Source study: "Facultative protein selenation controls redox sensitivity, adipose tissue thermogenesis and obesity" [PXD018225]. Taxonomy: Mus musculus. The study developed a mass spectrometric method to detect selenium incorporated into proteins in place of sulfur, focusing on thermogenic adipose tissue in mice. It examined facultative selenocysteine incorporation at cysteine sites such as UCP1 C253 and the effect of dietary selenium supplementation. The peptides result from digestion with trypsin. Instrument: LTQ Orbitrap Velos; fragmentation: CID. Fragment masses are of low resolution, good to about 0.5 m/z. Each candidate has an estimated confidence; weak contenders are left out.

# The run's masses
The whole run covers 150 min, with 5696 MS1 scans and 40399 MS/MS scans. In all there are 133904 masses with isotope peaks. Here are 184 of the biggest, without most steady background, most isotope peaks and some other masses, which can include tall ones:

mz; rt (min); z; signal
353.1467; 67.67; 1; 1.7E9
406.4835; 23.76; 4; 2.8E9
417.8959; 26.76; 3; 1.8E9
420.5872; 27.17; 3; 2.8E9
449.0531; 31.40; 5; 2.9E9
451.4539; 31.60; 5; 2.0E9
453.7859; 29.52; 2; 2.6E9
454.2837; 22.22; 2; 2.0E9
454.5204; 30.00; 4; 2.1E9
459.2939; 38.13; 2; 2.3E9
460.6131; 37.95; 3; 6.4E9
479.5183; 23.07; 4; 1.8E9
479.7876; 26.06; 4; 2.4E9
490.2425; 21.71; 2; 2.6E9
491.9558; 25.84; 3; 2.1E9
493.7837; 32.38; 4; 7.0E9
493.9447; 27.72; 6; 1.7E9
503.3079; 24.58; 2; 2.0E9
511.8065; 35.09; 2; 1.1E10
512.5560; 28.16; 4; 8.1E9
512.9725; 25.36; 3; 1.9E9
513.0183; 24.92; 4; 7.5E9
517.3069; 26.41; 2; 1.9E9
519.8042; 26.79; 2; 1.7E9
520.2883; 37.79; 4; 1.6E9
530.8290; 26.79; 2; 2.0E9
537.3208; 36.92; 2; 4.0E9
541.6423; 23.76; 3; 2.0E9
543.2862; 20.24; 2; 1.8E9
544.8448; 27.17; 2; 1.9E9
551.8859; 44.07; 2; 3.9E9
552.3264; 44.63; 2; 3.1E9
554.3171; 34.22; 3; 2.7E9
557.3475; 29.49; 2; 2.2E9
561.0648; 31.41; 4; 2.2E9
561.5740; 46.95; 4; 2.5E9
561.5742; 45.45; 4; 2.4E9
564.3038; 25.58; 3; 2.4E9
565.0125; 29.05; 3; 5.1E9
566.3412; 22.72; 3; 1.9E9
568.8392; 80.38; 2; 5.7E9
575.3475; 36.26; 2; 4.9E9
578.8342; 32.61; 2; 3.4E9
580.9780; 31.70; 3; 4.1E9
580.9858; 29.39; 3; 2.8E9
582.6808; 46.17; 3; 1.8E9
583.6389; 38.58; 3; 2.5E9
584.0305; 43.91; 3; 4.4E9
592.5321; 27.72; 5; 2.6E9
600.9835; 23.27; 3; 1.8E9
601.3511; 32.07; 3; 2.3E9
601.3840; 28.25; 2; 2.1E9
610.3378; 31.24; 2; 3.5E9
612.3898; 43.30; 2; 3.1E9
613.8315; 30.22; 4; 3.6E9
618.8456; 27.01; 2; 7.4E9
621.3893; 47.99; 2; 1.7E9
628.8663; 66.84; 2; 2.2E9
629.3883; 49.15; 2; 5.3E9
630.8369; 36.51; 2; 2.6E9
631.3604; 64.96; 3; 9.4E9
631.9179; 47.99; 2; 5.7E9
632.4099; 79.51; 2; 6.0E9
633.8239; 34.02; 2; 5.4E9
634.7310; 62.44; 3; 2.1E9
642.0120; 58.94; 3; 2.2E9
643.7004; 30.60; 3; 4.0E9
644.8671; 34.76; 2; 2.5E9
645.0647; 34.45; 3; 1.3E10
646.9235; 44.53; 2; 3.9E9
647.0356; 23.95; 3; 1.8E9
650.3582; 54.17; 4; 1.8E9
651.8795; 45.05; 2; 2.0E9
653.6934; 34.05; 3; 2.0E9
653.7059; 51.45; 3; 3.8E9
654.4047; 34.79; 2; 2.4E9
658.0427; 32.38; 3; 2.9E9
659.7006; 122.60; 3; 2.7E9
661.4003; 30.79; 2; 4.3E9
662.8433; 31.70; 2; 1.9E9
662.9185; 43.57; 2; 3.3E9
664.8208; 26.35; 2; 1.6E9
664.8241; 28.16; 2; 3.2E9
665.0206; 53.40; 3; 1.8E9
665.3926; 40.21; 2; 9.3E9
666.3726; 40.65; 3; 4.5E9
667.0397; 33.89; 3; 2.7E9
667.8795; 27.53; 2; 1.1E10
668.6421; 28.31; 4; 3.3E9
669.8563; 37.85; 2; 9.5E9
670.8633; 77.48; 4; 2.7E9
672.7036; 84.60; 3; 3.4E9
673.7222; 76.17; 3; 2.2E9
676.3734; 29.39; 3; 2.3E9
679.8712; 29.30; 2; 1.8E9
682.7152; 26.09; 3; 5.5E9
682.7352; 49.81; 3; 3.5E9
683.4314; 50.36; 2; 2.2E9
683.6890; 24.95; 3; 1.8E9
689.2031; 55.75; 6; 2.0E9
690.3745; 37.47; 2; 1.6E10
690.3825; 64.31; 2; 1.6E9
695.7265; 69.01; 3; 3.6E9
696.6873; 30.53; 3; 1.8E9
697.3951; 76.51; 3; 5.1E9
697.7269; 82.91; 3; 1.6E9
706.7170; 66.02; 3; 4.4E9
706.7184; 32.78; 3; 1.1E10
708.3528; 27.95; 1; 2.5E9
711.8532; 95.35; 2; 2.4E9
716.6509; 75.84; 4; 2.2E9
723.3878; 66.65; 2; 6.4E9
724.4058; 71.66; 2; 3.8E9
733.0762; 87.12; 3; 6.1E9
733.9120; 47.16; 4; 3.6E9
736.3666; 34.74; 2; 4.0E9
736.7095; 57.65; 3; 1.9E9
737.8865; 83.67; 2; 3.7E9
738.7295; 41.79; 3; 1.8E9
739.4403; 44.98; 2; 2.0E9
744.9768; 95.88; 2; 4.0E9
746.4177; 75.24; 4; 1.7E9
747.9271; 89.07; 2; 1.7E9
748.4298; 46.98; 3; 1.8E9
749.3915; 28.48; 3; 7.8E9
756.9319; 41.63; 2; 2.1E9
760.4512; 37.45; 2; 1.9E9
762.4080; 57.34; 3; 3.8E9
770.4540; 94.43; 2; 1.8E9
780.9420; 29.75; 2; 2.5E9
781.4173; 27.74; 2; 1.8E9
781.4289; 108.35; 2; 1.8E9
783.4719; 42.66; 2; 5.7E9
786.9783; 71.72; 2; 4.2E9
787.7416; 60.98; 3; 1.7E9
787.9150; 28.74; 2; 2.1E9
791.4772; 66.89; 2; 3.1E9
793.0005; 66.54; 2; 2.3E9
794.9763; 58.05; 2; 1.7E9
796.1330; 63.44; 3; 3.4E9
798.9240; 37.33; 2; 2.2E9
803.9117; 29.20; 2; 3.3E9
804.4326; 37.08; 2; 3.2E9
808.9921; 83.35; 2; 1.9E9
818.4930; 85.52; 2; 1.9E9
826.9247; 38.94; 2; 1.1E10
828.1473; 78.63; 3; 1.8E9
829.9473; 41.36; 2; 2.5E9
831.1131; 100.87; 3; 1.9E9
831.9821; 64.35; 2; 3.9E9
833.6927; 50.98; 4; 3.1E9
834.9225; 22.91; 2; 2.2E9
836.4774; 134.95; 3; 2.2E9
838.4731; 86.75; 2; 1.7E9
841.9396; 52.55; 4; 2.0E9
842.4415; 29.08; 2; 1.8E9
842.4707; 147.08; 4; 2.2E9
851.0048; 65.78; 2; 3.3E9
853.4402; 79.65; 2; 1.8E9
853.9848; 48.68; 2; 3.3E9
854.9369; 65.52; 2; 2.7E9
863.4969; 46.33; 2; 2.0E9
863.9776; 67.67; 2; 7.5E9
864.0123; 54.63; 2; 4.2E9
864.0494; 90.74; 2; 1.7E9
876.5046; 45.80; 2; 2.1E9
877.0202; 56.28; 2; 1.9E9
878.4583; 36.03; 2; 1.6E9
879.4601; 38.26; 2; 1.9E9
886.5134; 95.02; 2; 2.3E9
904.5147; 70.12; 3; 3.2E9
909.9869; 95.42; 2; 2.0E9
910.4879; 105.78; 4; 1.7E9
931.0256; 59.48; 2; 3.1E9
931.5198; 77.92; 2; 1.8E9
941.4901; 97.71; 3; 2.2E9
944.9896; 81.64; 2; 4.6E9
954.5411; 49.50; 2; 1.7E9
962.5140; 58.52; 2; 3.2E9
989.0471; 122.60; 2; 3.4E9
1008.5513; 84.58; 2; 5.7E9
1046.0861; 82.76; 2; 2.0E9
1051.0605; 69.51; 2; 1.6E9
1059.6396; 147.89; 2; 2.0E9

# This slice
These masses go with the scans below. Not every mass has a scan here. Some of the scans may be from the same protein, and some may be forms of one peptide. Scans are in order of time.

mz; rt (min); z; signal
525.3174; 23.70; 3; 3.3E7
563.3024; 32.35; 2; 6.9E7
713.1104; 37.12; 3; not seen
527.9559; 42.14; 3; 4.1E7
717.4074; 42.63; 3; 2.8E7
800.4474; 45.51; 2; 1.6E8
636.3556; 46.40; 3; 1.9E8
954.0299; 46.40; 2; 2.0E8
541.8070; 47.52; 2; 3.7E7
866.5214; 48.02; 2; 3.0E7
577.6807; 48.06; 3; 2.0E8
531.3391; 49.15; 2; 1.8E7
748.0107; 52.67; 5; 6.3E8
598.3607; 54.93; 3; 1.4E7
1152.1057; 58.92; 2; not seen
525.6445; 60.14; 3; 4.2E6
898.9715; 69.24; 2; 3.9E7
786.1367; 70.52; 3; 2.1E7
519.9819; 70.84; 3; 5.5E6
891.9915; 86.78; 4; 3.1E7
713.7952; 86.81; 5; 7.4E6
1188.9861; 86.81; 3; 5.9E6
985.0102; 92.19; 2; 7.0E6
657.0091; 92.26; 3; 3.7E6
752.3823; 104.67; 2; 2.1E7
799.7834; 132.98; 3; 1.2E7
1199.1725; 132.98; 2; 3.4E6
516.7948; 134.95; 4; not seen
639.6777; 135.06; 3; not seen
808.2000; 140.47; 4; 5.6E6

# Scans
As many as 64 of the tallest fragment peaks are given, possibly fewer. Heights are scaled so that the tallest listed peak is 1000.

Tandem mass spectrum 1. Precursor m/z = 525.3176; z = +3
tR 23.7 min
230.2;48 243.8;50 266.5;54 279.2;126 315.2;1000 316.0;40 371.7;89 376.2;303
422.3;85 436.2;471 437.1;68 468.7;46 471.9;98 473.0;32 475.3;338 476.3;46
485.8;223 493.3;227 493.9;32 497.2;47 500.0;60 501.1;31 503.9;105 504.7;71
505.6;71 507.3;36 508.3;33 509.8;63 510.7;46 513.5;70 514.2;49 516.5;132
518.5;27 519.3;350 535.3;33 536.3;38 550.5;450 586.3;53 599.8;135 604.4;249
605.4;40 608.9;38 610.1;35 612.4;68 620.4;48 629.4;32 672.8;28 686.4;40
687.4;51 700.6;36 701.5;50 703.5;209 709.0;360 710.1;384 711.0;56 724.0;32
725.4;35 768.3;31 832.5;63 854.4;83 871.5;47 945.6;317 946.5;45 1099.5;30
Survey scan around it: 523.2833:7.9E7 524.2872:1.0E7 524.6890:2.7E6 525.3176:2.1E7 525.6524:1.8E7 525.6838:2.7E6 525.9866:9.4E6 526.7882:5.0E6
Ions assigned:
376.2,y1 +K[+229.1629]
475.3,y2 +V
604.4,y3 +E
703.5,y4 +V
832.5,y5 +E
945.6,y6 +L
629.4,b3 +[+229.1629]-RQD
315.2,b3^2
371.7,b4^2 +L
871.5,b5 +E
436.2,b5^2
485.8,b6^2 +V
1099.5,b7 +E
550.5,b7^2
599.8,b8^2 +V
686.4,y4-NH3
725.4,b4-NH3
854.4,b5-NH3
519.3,p-H2O^3
476.3,y2 13C
605.4,y3 13C
946.5,y6 13C
Best hit: [+229.1629]-RQDLEVEVK[+229.1629]
Reliability: 99%

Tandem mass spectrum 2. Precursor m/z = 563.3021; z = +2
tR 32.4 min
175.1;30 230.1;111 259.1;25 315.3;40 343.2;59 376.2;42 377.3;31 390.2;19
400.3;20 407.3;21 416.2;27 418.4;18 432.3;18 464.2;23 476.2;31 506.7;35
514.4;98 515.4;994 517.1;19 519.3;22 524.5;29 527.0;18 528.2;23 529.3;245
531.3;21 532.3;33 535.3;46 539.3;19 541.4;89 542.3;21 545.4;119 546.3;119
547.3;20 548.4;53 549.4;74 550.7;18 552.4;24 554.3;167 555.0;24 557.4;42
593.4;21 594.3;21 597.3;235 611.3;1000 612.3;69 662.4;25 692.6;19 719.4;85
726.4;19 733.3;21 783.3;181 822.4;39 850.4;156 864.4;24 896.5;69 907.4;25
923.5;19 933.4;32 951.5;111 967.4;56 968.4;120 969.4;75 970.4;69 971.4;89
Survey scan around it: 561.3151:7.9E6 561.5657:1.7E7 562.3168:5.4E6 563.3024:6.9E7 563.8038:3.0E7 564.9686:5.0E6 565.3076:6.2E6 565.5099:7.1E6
Ions assigned:
175.1,y1 +R
407.3,y3 +MT
464.2,y4 +G
611.3,y5 +F
783.3,y7 +GD
343.2,b1 +[+229.1629]-I
400.3,b2 +G
515.4,b3 +D
662.4,b4 +F
719.4,b5 +G
850.4,b6 +M
951.5,b7 +T
259.1,y2-NH3
594.3,y5-NH3
933.4,b7-H2O
315.3,a1
822.4,a6
554.3,p-H2O^2
612.3,y5 13C
Best hit: [+229.1629]-IGDFGMTR
Reliability: 99%

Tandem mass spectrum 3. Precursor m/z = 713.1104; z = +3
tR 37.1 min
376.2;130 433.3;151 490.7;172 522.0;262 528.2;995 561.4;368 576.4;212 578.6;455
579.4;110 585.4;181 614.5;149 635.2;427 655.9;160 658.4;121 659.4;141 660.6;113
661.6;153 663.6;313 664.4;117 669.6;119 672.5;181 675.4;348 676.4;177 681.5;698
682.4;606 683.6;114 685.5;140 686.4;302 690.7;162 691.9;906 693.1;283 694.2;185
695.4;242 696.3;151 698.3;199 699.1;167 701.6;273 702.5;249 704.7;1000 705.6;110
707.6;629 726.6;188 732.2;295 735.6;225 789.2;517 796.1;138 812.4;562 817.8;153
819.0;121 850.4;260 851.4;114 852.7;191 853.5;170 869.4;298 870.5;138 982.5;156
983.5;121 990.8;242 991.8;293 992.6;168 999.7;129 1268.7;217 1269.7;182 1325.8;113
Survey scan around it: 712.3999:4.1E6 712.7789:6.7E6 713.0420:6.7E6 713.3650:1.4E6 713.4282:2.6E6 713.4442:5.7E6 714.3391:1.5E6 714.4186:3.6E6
Ions assigned:
376.2,y1 +K[+229.1629]
433.3,y2 +G
561.4,y4 +GA
675.4,y5 +N
812.4,y6 +H
869.4,y7 +G
982.5,y8 +L
522.0,b6^2
578.6,b7^2 +L
1268.7,b8 +L
635.2,b8^2
1325.8,b9 +G
663.6,b9^2
732.2,b10^2 +H
789.2,b11^2 +N
817.8,b12^2 +G
658.4,y5-NH3
676.4,y5 13C
870.5,y7 13C
983.5,y8 13C
1269.7,b8 13C
Best hit: [+229.1629]-K[+229.1629]GEVLGLLGHNGAGK[+229.1629]
Reliability: 99%

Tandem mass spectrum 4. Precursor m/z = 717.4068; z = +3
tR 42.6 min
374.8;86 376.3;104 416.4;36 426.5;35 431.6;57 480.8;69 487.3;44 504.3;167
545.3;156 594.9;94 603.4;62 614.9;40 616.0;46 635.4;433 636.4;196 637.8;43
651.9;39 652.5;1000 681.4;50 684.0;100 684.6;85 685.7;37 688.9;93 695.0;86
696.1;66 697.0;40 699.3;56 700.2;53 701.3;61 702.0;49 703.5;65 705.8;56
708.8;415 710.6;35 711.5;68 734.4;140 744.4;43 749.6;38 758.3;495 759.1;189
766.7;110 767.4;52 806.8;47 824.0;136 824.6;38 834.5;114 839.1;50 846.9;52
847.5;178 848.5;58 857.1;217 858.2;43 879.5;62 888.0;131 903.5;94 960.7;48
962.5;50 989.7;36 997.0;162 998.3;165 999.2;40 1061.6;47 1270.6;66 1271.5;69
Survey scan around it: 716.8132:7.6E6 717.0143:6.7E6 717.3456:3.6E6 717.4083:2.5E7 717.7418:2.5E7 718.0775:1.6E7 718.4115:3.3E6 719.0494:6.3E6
Ions assigned:
376.3,y1 +K[+229.1629]
504.3,y2 +Q
635.4,y3 +M
734.4,y4 +V
847.5,y5 +L
962.5,y6 +D
1061.6,y7 +V
903.5,y11^2
416.4,b3^2 +[+229.1629]-DK[+229.1629]E
960.7,b4 +E
480.8,b4^2
545.3,b5^2 +E
594.9,b6^2 +V
652.5,b7^2 +D
708.8,b8^2 +L
758.3,b9^2 +V
824.0,b10^2 +M
888.0,b11^2 +Q
487.3,y2-NH3
636.4,y3 13C
848.5,y5 13C
Best hit: [+229.1629]-DK[+229.1629]EEEVDLVMQK[+229.1629]
Reliability: 99%

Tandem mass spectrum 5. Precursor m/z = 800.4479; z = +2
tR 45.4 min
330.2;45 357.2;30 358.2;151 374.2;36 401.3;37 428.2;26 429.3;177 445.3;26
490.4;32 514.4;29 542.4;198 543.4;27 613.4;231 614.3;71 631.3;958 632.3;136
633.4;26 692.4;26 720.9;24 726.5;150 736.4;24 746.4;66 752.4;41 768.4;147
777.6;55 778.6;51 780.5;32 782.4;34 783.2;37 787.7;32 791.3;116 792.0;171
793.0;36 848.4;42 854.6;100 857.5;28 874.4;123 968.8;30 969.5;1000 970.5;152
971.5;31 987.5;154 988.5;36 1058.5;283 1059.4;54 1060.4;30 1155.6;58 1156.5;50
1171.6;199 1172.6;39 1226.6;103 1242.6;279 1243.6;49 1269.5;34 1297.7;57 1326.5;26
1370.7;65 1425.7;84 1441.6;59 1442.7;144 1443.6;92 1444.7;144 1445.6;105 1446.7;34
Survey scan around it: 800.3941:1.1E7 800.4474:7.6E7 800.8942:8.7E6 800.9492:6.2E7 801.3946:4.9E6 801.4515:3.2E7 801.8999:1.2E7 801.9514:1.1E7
Ions assigned:
374.2,y3 +AQR
445.3,y4 +A
631.3,y5 +W
746.4,y6 +D
874.4,y7 +Q
987.5,y8 +L
1058.5,y9 +A
1171.6,y10 +L
1242.6,y11 +A
358.2,b1 +[+229.1629]-Q
429.3,b2 +A
542.4,b3 +L
613.4,b4 +A
726.5,b5 +L
854.6,b6 +Q
969.5,b7 +D
1155.6,b8 +W
1226.6,b9 +A
1297.7,b10 +A
1425.7,b11 +Q
357.2,y3-NH3
428.2,y4-NH3
857.5,y7-NH3
330.2,a1
401.3,a2
514.4,a3
791.3,p-H2O^2
543.4,b3 13C
632.3,y5 13C
970.5,b7 13C
988.5,y8 13C
1059.4,y9 13C
1156.5,b8 13C
1172.6,y10 13C
1243.6,y11 13C
Best hit: [+229.1629]-QALALQDWAAQR
Reliability: 99%

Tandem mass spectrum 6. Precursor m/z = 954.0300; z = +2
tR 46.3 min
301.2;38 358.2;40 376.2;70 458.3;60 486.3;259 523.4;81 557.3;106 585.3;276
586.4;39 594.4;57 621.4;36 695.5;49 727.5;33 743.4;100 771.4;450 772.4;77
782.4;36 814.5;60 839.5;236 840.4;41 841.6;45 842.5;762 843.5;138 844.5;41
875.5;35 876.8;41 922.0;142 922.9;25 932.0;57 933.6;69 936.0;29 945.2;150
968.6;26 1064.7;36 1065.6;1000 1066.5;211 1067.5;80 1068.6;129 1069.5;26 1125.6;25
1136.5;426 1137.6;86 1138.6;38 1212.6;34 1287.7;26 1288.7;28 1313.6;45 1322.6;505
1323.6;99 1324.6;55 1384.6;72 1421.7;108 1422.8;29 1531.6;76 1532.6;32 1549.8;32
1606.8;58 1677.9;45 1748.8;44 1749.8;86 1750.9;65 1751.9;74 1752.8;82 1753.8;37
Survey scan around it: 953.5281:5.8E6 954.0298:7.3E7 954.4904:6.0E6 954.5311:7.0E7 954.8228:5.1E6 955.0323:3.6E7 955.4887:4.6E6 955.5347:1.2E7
Ions assigned:
376.2,y1 +K[+229.1629]
523.4,y2 +F
594.4,y3 +A
695.5,y4 +T
782.4,y5 +S
839.5,y6 +G
968.6,y7 +E
1065.6,y8 +P
1136.5,y9 +A
1322.6,y10 +W
1421.7,y11 +V
1549.8,y12 +Q
1606.8,y13 +G
301.2,b1 +[+229.1629]-A
486.3,b3 +GQ
585.3,b4 +V
771.4,b5 +W
842.5,b6 +A
1068.6,b8 +PE
1125.6,b9 +G
1212.6,b10 +S
1313.6,b11 +T
1384.6,b12 +A
458.3,a3
557.3,a4
743.4,a5
814.5,a6
945.2,p-H2O^2
586.4,b4 13C
772.4,b5 13C
840.4,y6 13C
843.5,b6 13C
1066.5,y8 13C
1069.5,b8 13C
1137.6,y9 13C
1323.6,y10 13C
1422.8,y11 13C
Best hit: [+229.1629]-AGQVWAPEGSTAFK[+229.1629]
Reliability: 99%

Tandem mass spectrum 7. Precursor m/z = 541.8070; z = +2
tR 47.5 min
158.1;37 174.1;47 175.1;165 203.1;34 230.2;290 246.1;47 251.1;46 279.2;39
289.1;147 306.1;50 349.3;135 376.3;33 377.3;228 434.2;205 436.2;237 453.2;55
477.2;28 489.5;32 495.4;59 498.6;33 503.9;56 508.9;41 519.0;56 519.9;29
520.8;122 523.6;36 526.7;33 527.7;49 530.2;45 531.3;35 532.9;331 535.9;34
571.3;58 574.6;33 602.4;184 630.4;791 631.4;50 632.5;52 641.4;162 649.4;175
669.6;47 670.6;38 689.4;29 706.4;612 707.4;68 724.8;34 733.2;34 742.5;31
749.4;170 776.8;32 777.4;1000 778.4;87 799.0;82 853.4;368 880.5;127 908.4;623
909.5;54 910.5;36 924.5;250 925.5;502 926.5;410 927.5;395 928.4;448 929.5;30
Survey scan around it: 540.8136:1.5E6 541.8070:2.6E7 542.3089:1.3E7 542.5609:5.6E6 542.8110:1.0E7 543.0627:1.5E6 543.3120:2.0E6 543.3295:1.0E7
Ions assigned:
175.1,y1 +R
306.1,y2 +M
453.2,y3 +F
649.4,y5 +PV
706.4,y6 +G
377.3,b1 +[+229.1629]-F
434.2,b2 +G
531.3,b3 +P
630.4,b4 +V
777.4,b5 +F
908.4,b6 +M
158.1,y1-NH3
289.1,y2-NH3
436.2,y3-NH3
689.4,y6-NH3
349.3,a1
602.4,a4
880.5,a6
532.9,p-H2O^2
707.4,y6 13C
778.4,b5 13C
909.5,b6 13C
Best hit: [+229.1629]-FGPVFMR
Reliability: 99%

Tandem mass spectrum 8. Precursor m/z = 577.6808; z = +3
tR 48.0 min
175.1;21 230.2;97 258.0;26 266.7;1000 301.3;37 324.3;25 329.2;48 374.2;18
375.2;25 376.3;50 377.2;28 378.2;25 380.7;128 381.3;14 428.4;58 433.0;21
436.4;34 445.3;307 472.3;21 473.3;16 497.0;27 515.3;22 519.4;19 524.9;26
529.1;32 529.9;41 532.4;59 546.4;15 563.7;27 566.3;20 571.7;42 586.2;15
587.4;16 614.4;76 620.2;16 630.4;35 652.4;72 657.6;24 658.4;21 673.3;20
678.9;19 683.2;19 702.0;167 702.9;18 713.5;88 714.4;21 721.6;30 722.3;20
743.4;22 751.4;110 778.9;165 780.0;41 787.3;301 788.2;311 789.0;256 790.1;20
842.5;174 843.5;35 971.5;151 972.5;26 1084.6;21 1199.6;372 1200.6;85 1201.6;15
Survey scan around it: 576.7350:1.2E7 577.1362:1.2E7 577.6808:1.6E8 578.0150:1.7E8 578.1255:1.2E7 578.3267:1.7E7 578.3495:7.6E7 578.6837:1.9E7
Ions assigned:
175.1,y1 +R
532.4,y2 +K[+229.1629]
266.7,y2^2
324.3,y3^2 +D
380.7,y4^2 +I
445.3,y5^2 +E
652.4,y8^2 +WVE
702.0,y9^2 +V
329.2,b1 +[+229.1629]-V
428.4,b2 +V
614.4,b3 +W
713.5,b4 +V
842.5,b5 +E
971.5,b6 +E
1084.6,b7 +I
1199.6,b8 +D
778.9,b9^2 +K[+229.1629]
515.3,y2-NH3
630.4,y3-NH3
743.4,y4-NH3
436.4,y5-H2O^2
301.3,a1
714.4,b4 13C
843.5,b5 13C
972.5,b6 13C
1200.6,b8 13C
Best hit: [+229.1629]-VVWVEEIDK[+229.1629]R
Reliability: 50%
Competing matches: [+229.1629]-VVWVEELDK[+229.1629]R, 50%

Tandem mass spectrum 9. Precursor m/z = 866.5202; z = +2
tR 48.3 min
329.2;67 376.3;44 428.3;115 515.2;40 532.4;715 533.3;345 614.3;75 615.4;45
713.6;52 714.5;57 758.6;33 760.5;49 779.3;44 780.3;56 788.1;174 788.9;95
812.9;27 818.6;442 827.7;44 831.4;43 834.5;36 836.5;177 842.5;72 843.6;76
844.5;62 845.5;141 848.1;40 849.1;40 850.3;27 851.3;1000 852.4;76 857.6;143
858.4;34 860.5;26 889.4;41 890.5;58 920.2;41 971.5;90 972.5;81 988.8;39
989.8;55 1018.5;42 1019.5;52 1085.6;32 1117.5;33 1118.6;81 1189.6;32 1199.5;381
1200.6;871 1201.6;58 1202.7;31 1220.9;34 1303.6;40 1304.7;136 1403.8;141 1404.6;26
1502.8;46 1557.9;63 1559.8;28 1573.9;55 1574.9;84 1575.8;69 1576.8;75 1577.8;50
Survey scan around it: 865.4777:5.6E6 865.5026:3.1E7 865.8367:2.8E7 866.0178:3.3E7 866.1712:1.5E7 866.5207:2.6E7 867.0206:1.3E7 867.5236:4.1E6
Ions assigned:
532.4,y2 +K[+229.1629]R
760.5,y4 +ID
889.4,y5 +E
1018.5,y6 +E
1303.6,y8 +WV
329.2,b1 +[+229.1629]-V
428.3,b2 +V
614.3,b3 +W
713.6,b4 +V
842.5,b5 +E
971.5,b6 +E
1199.5,b8 +ID
515.2,y2-NH3
Best hit: [+229.1629]-VVWVEEIDK[+229.1629]R selected as M+1
Reliability: 50%
Competing matches: [+229.1629]-VVWVEELDK[+229.1629]R selected as M+1, 50%

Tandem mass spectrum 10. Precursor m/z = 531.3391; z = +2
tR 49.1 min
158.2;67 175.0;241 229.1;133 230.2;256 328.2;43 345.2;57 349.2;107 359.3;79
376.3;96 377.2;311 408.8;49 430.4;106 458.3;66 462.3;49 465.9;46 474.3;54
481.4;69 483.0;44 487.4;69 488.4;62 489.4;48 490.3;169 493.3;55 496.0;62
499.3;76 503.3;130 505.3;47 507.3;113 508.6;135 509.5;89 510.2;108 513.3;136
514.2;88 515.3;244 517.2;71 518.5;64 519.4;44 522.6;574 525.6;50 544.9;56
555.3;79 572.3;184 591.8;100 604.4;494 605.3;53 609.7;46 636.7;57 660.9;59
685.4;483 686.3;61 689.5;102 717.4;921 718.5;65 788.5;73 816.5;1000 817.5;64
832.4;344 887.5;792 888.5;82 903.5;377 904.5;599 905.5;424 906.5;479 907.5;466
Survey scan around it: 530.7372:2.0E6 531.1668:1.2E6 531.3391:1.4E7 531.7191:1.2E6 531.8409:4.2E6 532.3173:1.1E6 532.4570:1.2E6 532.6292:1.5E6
Ions assigned:
175.0,y1 +R
345.2,y3 +VA
458.3,y4 +L
230.2,y4^2
572.3,y5 +N
685.4,y6 +I
377.2,b1 +[+229.1629]-F
490.3,b2 +I
604.4,b3 +N
717.4,b4 +L
816.5,b5 +V
887.5,b6 +A
229.1,y2-NH3
328.2,y3-NH3
555.3,y5-NH3
349.2,a1
462.3,a2
689.5,a4
788.5,a5
522.6,p-H2O^2
605.3,b3 13C
686.3,y6 13C
718.5,b4 13C
817.5,b5 13C
888.5,b6 13C
Best hit: [+229.1629]-FINLVAR
Reliability: 99%

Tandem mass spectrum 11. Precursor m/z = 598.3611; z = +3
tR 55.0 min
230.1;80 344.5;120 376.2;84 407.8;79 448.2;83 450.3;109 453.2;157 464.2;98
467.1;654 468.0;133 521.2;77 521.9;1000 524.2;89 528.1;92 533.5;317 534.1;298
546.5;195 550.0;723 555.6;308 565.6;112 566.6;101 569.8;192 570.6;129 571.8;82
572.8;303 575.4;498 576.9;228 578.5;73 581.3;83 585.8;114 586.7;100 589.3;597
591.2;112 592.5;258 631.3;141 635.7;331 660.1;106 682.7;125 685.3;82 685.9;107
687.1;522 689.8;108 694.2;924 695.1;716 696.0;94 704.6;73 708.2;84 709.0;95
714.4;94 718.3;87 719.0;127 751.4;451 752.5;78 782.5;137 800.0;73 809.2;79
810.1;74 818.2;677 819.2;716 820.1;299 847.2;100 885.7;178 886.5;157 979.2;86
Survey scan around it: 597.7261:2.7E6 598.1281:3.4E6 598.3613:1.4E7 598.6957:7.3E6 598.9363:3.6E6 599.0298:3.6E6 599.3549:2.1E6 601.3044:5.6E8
Ions assigned:
376.2,y1 +K[+229.1629]
751.4,y3 +FC[+125.0477]
575.4,y7^2
407.8,b4^2
464.2,b5^2 +L
521.9,b6^2 +D
592.5,p-H2O^3
752.5,y3 13C
Best hit: [+229.1629]-GK[+229.1629]IGLDFC[+125.0477]K[+229.1629]
Reliability: 90%

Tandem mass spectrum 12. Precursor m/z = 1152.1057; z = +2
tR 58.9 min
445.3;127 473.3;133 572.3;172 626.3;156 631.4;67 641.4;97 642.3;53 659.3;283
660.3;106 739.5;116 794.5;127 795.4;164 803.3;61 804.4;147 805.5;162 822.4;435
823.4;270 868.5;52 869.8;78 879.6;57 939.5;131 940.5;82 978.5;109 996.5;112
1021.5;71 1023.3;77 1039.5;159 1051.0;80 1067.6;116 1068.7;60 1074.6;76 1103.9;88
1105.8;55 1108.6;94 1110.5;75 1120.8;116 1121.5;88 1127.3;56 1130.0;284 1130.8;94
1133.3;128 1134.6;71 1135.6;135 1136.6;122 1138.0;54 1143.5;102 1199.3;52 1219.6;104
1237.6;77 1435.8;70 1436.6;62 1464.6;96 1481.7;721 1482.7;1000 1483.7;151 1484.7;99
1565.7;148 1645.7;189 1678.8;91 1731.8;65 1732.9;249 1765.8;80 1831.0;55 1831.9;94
Ions assigned:
626.3,y3 +SYK[+229.1629]
739.5,y4 +L
868.5,y5 +E
939.5,y6 +A
1067.6,y7 +Q
1481.7,y11
1731.8,y13 +SY
1831.0,y14 +V
473.3,b2 +[+229.1629]-GW
572.3,b3 +V
659.3,b4 +S
822.4,b5 +Y
1435.8,b11
641.4,b4-H2O
804.4,b5-H2O
445.3,a2
631.4,a4
660.3,b4 13C
823.4,b5 13C
940.5,y6 13C
1068.7,y7 13C
1436.6,b11 13C
Best hit: [+229.1629]-GWVSYPTSEQAELSYK[+229.1629]
Reliability: 99%

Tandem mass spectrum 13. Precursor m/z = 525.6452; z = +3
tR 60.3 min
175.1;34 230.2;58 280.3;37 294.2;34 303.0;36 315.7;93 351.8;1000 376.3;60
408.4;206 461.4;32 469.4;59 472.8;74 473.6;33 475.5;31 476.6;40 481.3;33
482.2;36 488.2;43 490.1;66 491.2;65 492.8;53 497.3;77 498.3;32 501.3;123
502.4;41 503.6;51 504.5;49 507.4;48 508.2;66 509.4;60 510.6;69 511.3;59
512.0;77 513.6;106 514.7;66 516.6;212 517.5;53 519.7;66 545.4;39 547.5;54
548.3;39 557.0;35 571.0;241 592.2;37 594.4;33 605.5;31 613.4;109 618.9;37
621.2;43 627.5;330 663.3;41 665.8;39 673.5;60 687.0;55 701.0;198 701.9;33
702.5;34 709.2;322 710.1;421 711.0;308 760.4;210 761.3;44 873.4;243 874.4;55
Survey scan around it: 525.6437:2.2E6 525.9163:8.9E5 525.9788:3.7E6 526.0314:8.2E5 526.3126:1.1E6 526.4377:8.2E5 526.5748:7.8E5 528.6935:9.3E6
Ions assigned:
175.1,y1 +R
663.3,y4 +C[+125.0477]IF
760.4,y5 +P
873.4,y6 +I
702.5,b2 +[+229.1629]-K[+229.1629]D
351.8,b2^2
408.4,b3^2 +I
571.0,b5^2 +PC[+125.0477]
627.5,b6^2 +I
701.0,b7^2 +F
761.3,y5 13C
874.4,y6 13C
Best hit: [+229.1629]-K[+229.1629]DIPC[+125.0477]IFR
Reliability: 99%

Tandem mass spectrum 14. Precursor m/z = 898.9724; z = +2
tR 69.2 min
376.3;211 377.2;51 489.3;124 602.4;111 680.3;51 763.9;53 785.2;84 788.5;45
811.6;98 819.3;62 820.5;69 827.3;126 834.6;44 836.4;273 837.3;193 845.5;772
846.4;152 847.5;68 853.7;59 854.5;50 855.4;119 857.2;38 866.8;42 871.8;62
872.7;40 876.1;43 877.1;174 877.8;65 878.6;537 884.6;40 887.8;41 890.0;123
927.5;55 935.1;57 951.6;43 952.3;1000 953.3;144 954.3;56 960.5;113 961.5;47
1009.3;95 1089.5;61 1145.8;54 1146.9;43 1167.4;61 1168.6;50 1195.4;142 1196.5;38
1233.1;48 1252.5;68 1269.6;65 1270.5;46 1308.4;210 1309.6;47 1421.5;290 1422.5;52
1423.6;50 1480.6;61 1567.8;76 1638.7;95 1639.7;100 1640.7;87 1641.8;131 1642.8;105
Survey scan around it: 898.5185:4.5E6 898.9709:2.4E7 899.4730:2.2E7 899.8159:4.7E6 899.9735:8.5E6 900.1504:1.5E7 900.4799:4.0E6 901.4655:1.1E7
Ions assigned:
376.3,y1 +K[+229.1629]
489.3,y2 +I
602.4,y3 +L
788.5,y4 +W
845.5,y5 +G
960.5,y6 +D
1089.5,y7 +E
1480.6,y9 +C[+125.0477]Y
837.3,b4
952.3,b5 +D
1009.3,b6 +G
1195.4,b7 +W
1308.4,b8 +L
1421.5,b9 +I
819.3,b4-H2O
680.3,a3
1167.4,a7
890.0,p-H2O^2
377.2,y1 13C
846.4,y5 13C
953.3,b5 13C
961.5,y6 13C
1196.5,b7 13C
1422.5,b9 13C
Best hit: [+229.1629]-SC[+125.0477]YEDGWLIK[+229.1629]
Reliability: 99%

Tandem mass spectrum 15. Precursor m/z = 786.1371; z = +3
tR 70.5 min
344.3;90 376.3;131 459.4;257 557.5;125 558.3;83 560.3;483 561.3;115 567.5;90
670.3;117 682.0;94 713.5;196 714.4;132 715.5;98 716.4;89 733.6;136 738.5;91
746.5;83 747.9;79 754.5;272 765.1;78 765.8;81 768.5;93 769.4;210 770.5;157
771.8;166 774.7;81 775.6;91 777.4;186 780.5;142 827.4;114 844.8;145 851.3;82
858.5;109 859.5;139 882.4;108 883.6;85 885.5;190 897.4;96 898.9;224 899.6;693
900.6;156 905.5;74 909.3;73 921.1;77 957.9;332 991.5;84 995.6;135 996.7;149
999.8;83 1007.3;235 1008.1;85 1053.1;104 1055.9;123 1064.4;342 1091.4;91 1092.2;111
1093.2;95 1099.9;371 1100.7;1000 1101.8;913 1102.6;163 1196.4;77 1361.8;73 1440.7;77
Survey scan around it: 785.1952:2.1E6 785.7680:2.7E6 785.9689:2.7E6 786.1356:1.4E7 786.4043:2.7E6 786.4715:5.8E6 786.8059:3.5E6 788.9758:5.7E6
Ions assigned:
376.3,y1 +K[+229.1629]
560.3,y3 +PS
459.4,y4^2 +K[+229.1629]
567.5,y6^2 +SE
1361.8,y7 +C[+125.0477]
957.9,y12^2
1007.3,y13^2 +V
344.3,b1 +[+229.1629]-N
670.3,b4 +VNL
769.4,b5 +V
882.4,b6 +L
995.6,b7 +L
898.9,b11^2
991.5,b13^2 +PS
780.5,p-H2O^3
561.3,y3 13C
Best hit: [+229.1629]-NVNLVLLC[+125.0477]SEK[+229.1629]PSK[+229.1629]
Reliability: 99%

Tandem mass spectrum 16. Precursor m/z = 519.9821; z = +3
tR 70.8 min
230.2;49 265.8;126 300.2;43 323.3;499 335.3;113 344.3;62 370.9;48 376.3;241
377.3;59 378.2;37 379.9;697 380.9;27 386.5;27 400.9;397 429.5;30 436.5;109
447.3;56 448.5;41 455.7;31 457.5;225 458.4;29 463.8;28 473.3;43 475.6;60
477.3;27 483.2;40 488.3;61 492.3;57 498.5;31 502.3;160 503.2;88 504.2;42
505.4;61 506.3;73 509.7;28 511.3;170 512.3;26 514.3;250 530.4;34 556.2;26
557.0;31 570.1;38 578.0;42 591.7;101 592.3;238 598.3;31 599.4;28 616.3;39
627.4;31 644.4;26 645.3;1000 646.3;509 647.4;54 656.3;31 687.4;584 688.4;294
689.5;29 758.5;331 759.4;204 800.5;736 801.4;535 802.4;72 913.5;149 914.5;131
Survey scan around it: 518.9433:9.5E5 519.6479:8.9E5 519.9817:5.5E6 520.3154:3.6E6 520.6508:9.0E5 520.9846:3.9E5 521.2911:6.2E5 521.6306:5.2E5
Ions assigned:
376.3,y1 +K[+229.1629]
265.8,y3^2 +PG
645.3,y4 +D
323.3,y4^2
758.5,y5 +L
379.9,y5^2
436.5,y6^2 +I
687.4,b4
800.5,b5 +I
400.9,b5^2
913.5,b6 +L
457.5,b6^2
591.7,b9^2 +DPG
514.3,p-H2O^3
377.3,y1 13C
646.3,y4 13C
688.4,b4 13C
759.4,y5 13C
Best hit: [+229.1629]-ISQEILDPGK[+229.1629]
Reliability: 85%

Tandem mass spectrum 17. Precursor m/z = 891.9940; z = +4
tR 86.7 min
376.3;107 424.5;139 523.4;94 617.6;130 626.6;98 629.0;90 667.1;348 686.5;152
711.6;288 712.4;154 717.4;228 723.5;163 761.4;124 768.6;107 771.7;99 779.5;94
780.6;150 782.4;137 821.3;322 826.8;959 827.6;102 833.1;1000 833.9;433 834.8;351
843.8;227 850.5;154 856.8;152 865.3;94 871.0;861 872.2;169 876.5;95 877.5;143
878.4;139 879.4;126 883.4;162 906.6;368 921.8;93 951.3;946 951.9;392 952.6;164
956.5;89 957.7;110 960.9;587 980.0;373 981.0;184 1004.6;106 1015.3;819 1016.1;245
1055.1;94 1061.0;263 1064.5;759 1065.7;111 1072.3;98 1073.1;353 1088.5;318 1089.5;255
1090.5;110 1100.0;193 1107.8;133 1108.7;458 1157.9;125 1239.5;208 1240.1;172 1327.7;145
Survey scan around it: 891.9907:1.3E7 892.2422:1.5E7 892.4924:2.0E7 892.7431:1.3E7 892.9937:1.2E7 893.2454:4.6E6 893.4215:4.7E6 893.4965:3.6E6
Ions assigned:
376.3,y1 +K[+229.1629]
523.4,y2 +F
686.5,y3 +Y
1088.5,y7
723.5,y8^2 +K[+229.1629]
951.3,y13^2
1157.9,y17^2
424.5,b6^2
626.6,b9^2 +MWS
711.6,b11^2 +VA
768.6,b12^2 +N
833.1,b13^2 +E
1061.0,b18^2
1239.5,b19^2 +K[+229.1629]
826.8,b19^3
960.9,b23^3
1015.3,y14^2 or b24^3
1089.5,y7 13C
Best hit: [+229.1629]-NHPAVVMWSVANEPSSALK[+229.1629]PAAYYFK[+229.1629]
Reliability: 99%

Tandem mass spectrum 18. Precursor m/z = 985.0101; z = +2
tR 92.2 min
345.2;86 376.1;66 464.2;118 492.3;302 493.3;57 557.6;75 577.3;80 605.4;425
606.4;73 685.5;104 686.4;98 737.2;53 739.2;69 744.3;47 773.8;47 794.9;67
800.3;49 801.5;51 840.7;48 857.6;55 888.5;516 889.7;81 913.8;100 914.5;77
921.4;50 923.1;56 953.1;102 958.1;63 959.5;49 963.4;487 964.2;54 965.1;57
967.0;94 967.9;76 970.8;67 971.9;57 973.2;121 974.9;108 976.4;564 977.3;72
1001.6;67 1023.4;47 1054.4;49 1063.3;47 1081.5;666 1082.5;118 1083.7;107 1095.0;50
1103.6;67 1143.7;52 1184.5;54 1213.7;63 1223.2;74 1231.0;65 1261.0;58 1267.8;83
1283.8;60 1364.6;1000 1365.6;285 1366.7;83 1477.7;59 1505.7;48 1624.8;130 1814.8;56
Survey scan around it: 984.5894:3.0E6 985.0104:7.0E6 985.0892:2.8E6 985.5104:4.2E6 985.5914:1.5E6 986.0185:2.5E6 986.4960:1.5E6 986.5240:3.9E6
Ions assigned:
464.2,y4
1081.5,y9
1267.8,y11 +AD
1364.6,y12 +P
1477.7,y13 +L
1624.8,y14 +F
345.2,b1 +[+229.1629]-D
492.3,b2 +F
605.4,b3 +L
888.5,b6 +PAD
1001.6,b7 +I
1505.7,b11
376.1,y3-NH3
1213.7,b9-NH3
577.3,a3
976.4,p-H2O^2
493.3,b2 13C
606.4,b3 13C
1082.5,y9 13C
1365.6,y12 13C
Best hit: [+229.1629]-DFLPADIQTQFAMSR
Reliability: 99%

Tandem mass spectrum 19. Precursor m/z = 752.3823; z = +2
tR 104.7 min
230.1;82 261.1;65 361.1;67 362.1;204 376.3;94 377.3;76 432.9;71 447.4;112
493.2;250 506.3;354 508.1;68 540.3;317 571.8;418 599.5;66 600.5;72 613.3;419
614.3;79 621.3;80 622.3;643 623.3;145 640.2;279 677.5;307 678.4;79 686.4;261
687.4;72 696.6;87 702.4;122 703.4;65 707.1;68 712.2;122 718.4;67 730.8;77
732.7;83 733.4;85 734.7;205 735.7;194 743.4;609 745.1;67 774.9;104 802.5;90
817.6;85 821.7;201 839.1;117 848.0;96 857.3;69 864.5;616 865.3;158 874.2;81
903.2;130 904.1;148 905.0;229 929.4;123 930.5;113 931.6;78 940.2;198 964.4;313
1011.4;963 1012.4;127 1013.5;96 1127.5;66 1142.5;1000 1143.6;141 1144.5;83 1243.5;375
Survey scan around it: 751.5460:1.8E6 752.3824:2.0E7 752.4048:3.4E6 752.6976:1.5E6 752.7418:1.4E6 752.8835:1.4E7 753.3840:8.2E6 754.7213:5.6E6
Ions assigned:
261.1,y2 +QN
362.1,y3 +T
493.2,y4 +M
640.2,y5 +F
964.4,y8 +PNL
1127.5,y9 +Y
540.3,b2 +[+229.1629]-FY
864.5,b5 +PNL
1011.4,b6 +F
1142.5,b7 +M
1243.5,b8 +T
733.4,b4-H2O
743.4,p-H2O^2
865.3,b5 13C
1012.4,b6 13C
1143.6,b7 13C
Best hit: [+229.1629]-FYPNLFMTQN
Reliability: 99%

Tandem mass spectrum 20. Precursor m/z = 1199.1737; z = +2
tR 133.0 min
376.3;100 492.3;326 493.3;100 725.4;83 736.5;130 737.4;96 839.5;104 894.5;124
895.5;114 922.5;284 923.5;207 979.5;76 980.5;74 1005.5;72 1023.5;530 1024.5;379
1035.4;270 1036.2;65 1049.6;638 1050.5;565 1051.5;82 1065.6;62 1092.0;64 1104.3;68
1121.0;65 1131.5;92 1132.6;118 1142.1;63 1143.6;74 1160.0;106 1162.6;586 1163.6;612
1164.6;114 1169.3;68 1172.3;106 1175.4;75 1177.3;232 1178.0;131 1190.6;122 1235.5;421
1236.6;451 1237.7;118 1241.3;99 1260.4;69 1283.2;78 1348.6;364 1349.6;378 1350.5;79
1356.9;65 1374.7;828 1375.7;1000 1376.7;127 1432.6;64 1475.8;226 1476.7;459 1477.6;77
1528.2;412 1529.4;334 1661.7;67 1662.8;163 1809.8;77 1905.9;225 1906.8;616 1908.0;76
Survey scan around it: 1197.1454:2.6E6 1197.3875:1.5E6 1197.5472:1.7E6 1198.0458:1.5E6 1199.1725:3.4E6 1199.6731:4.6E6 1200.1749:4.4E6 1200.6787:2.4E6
Ions assigned:
376.3,y1 +K[+229.1629]
725.4,y4 +SYV
839.5,y5 +N
1049.6,y7 +PL
1162.6,y8 +I
1374.7,y10 +PD
1475.8,y11 +T
1035.4,y15^2
492.3,b2 +[+229.1629]-VY
736.5,b4 +PF
922.5,b5 +W
1023.5,b6 +T
1235.5,b8 +PD
1348.6,b9 +I
1005.5,b6-H2O
894.5,a5
1905.9,b14-NH3 or y14
493.3,b2 13C
923.5,b5 13C
1024.5,b6 13C
1349.6,b9 13C
Best hit: [+229.1629]-VYPFWTPDIPLNSYVK[+229.1629]
Reliability: 99%

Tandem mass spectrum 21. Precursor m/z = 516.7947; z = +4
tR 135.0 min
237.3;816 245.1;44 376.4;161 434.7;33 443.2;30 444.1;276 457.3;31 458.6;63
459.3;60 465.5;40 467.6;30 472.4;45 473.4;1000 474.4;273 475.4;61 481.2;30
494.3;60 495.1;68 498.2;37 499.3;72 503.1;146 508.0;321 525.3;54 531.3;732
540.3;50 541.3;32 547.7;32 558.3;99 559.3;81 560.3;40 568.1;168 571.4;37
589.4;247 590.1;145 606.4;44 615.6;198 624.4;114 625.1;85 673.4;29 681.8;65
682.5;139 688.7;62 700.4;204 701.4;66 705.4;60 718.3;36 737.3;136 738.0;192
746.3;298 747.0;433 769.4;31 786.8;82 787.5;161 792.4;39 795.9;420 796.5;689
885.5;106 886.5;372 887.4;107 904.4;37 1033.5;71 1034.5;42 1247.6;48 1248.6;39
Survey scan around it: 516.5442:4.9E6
Ions assigned:
376.4,y1 +K[+229.1629]
473.4,y2 +P
237.3,y2^2
465.5,y6^2
589.4,y8^2 +FT
747.0,y10^2 +EW
571.4,b3 +[+229.1629]-LLD
700.4,b4 +E
886.5,b5 +W
444.1,b5^2
1033.5,b6 +F
568.1,b7^2 +T
1247.6,b8 +L
624.4,b8^2
746.3,b10^2 +DE
795.9,b11^2 +V
615.6,b8-H2O^2
737.3,b10-H2O^2
786.8,b11-H2O^2
682.5,y9^2 or b4-H2O
474.4,y2 13C
887.4,b5 13C
1034.5,b6 13C
1248.6,b8 13C
Best hit: [+229.1629]-LLDEWFTLDEVPK[+229.1629] selected as M+1
Reliability: 99%

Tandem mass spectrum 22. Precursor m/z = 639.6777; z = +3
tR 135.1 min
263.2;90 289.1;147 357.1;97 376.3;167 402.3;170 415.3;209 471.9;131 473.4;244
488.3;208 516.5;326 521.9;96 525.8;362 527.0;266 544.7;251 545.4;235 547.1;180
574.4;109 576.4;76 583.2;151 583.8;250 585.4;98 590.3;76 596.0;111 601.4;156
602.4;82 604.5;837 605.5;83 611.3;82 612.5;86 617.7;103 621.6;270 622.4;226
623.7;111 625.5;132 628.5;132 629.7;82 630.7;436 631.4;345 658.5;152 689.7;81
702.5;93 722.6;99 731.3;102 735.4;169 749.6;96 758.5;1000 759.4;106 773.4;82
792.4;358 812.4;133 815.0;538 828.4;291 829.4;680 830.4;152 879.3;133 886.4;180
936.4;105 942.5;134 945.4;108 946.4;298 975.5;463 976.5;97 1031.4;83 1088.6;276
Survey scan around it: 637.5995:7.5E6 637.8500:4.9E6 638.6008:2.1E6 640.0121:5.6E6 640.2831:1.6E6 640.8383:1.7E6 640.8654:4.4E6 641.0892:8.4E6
Ions assigned:
289.1,y2 +NR
402.3,y3 +L
473.4,y4 +A
601.4,y5 +Q
829.4,y6 +C[+125.0477]
942.5,y7 +I
471.9,y7^2
545.4,y8^2 +F
631.4,y10^2 +GD
731.3,y12^2 +EA
585.4,b3 +[+229.1629]-LLE
828.4,b6 +AGD
975.5,b7 +F
488.3,b7^2
1088.6,b8 +I
544.7,b8^2
758.5,b11^2 +C[+125.0477]QA
815.0,b12^2 +L
812.4,y6-NH3
602.4,y5 13C
830.4,y6 13C
976.5,b7 13C
Best hit: [+229.1629]-LLEAGDFIC[+125.0477]QALNR
Reliability: 99%

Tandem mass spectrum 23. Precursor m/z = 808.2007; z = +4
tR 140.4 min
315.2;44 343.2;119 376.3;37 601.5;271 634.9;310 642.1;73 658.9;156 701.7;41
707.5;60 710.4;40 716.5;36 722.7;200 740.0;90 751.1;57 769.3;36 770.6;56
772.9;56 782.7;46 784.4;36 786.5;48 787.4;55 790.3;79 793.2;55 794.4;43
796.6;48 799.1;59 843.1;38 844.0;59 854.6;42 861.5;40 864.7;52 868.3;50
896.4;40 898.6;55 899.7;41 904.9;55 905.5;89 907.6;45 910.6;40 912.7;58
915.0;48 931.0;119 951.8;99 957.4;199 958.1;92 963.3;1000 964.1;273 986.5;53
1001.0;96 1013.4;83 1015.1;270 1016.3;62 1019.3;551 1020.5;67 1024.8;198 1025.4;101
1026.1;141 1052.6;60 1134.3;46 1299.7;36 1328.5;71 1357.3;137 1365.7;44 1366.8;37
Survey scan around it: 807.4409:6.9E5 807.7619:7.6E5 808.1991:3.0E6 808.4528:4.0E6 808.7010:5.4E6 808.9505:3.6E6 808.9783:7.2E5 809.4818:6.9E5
Ions assigned:
601.5,y8^2
658.9,y9^2 +D
716.5,y10^2 +D
772.9,y11^2 +I
951.8,y12^2 +K[+229.1629]
634.9,y12^3
1052.6,y14^2 +SD
740.0,y15^3 +L
931.0,y20^3
963.3,y21^3 +P
343.2,b1 +[+229.1629]-L
1013.4,b7
1328.5,b10 +LSD
1015.1,b14^2
1019.3,b21^3
1299.7,y9-NH3
957.4,b13^2 or y21-H2O^3
Best hit: [+229.1629]-LPPMSEELSDK[+229.1629]IDDLAQEIK[+229.1629]DR
Reliability: 99%

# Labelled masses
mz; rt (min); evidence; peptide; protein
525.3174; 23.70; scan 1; [+229.1629]-RQDLEVEVK[+229.1629]; Esyt2
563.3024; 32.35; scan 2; [+229.1629]-IGDFGMTR; Insr (or a close relative)
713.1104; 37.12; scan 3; [+229.1629]-K[+229.1629]GEVLGLLGHNGAGK[+229.1629]; Abca9
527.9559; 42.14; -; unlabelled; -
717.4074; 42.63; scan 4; [+229.1629]-DK[+229.1629]EEEVDLVMQK[+229.1629]; Cdc42bpa
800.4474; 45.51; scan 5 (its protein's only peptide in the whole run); [+229.1629]-QALALQDWAAQR; Stk16 (rests on one peptide)
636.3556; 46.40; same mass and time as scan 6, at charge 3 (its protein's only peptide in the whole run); [+229.1629]-AGQVWAPEGSTAFK[+229.1629]; Alg9 (rests on one peptide)
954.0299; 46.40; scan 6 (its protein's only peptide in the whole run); [+229.1629]-AGQVWAPEGSTAFK[+229.1629]; Alg9 (rests on one peptide)
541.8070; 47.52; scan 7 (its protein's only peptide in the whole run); [+229.1629]-FGPVFMR; Ptcd2 (rests on one peptide)
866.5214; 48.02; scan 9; [+229.1629]-VVWVEEIDK[+229.1629]R selected as M+1 (I or L uncertain); Ddx3y (or a close relative)
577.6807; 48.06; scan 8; [+229.1629]-VVWVEEIDK[+229.1629]R (I or L uncertain); Ddx3y (or a close relative)
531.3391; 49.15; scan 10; [+229.1629]-FINLVAR; Snx8
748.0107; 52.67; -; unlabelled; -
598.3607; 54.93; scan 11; [+229.1629]-GK[+229.1629]IGLDFC[+125.0477]K[+229.1629]; Ddx3y (or a close relative)
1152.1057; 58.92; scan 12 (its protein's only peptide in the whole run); [+229.1629]-GWVSYPTSEQAELSYK[+229.1629]; Dlc1 (rests on one peptide)
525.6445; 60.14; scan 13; [+229.1629]-K[+229.1629]DIPC[+125.0477]IFR; Cdc42bpa
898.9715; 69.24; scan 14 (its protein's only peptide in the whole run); [+229.1629]-SC[+125.0477]YEDGWLIK[+229.1629]; Gcsh (rests on one peptide)
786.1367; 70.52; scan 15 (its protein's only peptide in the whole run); [+229.1629]-NVNLVLLC[+125.0477]SEK[+229.1629]PSK[+229.1629]; Zfr (rests on one peptide)
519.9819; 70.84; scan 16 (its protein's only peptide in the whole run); [+229.1629]-ISQEILDPGK[+229.1629]; Map3k19 (rests on one peptide)
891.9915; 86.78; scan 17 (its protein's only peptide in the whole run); [+229.1629]-NHPAVVMWSVANEPSSALK[+229.1629]PAAYYFK[+229.1629]; Gusb (rests on one peptide)
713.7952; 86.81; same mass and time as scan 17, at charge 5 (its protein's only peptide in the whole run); [+229.1629]-NHPAVVMWSVANEPSSALK[+229.1629]PAAYYFK[+229.1629]; Gusb (rests on one peptide)
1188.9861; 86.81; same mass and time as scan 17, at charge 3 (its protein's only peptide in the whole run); [+229.1629]-NHPAVVMWSVANEPSSALK[+229.1629]PAAYYFK[+229.1629]; Gusb (rests on one peptide)
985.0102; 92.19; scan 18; [+229.1629]-DFLPADIQTQFAMSR; Snx8
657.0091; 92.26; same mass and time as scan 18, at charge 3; [+229.1629]-DFLPADIQTQFAMSR; Snx8
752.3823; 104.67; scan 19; [+229.1629]-FYPNLFMTQN; Vps36
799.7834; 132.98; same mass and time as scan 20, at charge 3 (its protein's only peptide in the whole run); [+229.1629]-VYPFWTPDIPLNSYVK[+229.1629]; Ttc38 (rests on one peptide)
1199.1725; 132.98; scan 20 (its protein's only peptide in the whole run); [+229.1629]-VYPFWTPDIPLNSYVK[+229.1629]; Ttc38 (rests on one peptide)
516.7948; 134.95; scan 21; [+229.1629]-LLDEWFTLDEVPK[+229.1629] selected as M+1; Esyt2
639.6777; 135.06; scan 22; [+229.1629]-LLEAGDFIC[+125.0477]QALNR; Hmgcl
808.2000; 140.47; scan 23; [+229.1629]-LPPMSEELSDK[+229.1629]IDDLAQEIK[+229.1629]DR; Lama2

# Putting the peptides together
- Scans 1 and 21: 2 peptides of Extended synaptotagmin-2 (Esyt2, Q3TZZ7). These scans cover residues 408-420 and 521-529 of its 845 residues.
- Scans 4 and 13: 2 peptides of Serine/threonine-protein kinase MRCK alpha (Cdc42bpa, Q3UU96). These scans cover residues 602-613 and 1144-1151 of its 1719 residues.
- Scans 8, 9 and 11: 2 peptides of ATP-dependent RNA helicase DDX3Y (Ddx3y, Q62095). These scans cover residues 333-341 and 418-427 of its 658 residues. Each could also come from a close relative.
- Scans 10 and 18: 2 peptides of Sorting nexin-8 (Snx8, Q8CFD4). These scans cover residues 150-156 and 203-217 of its 459 residues.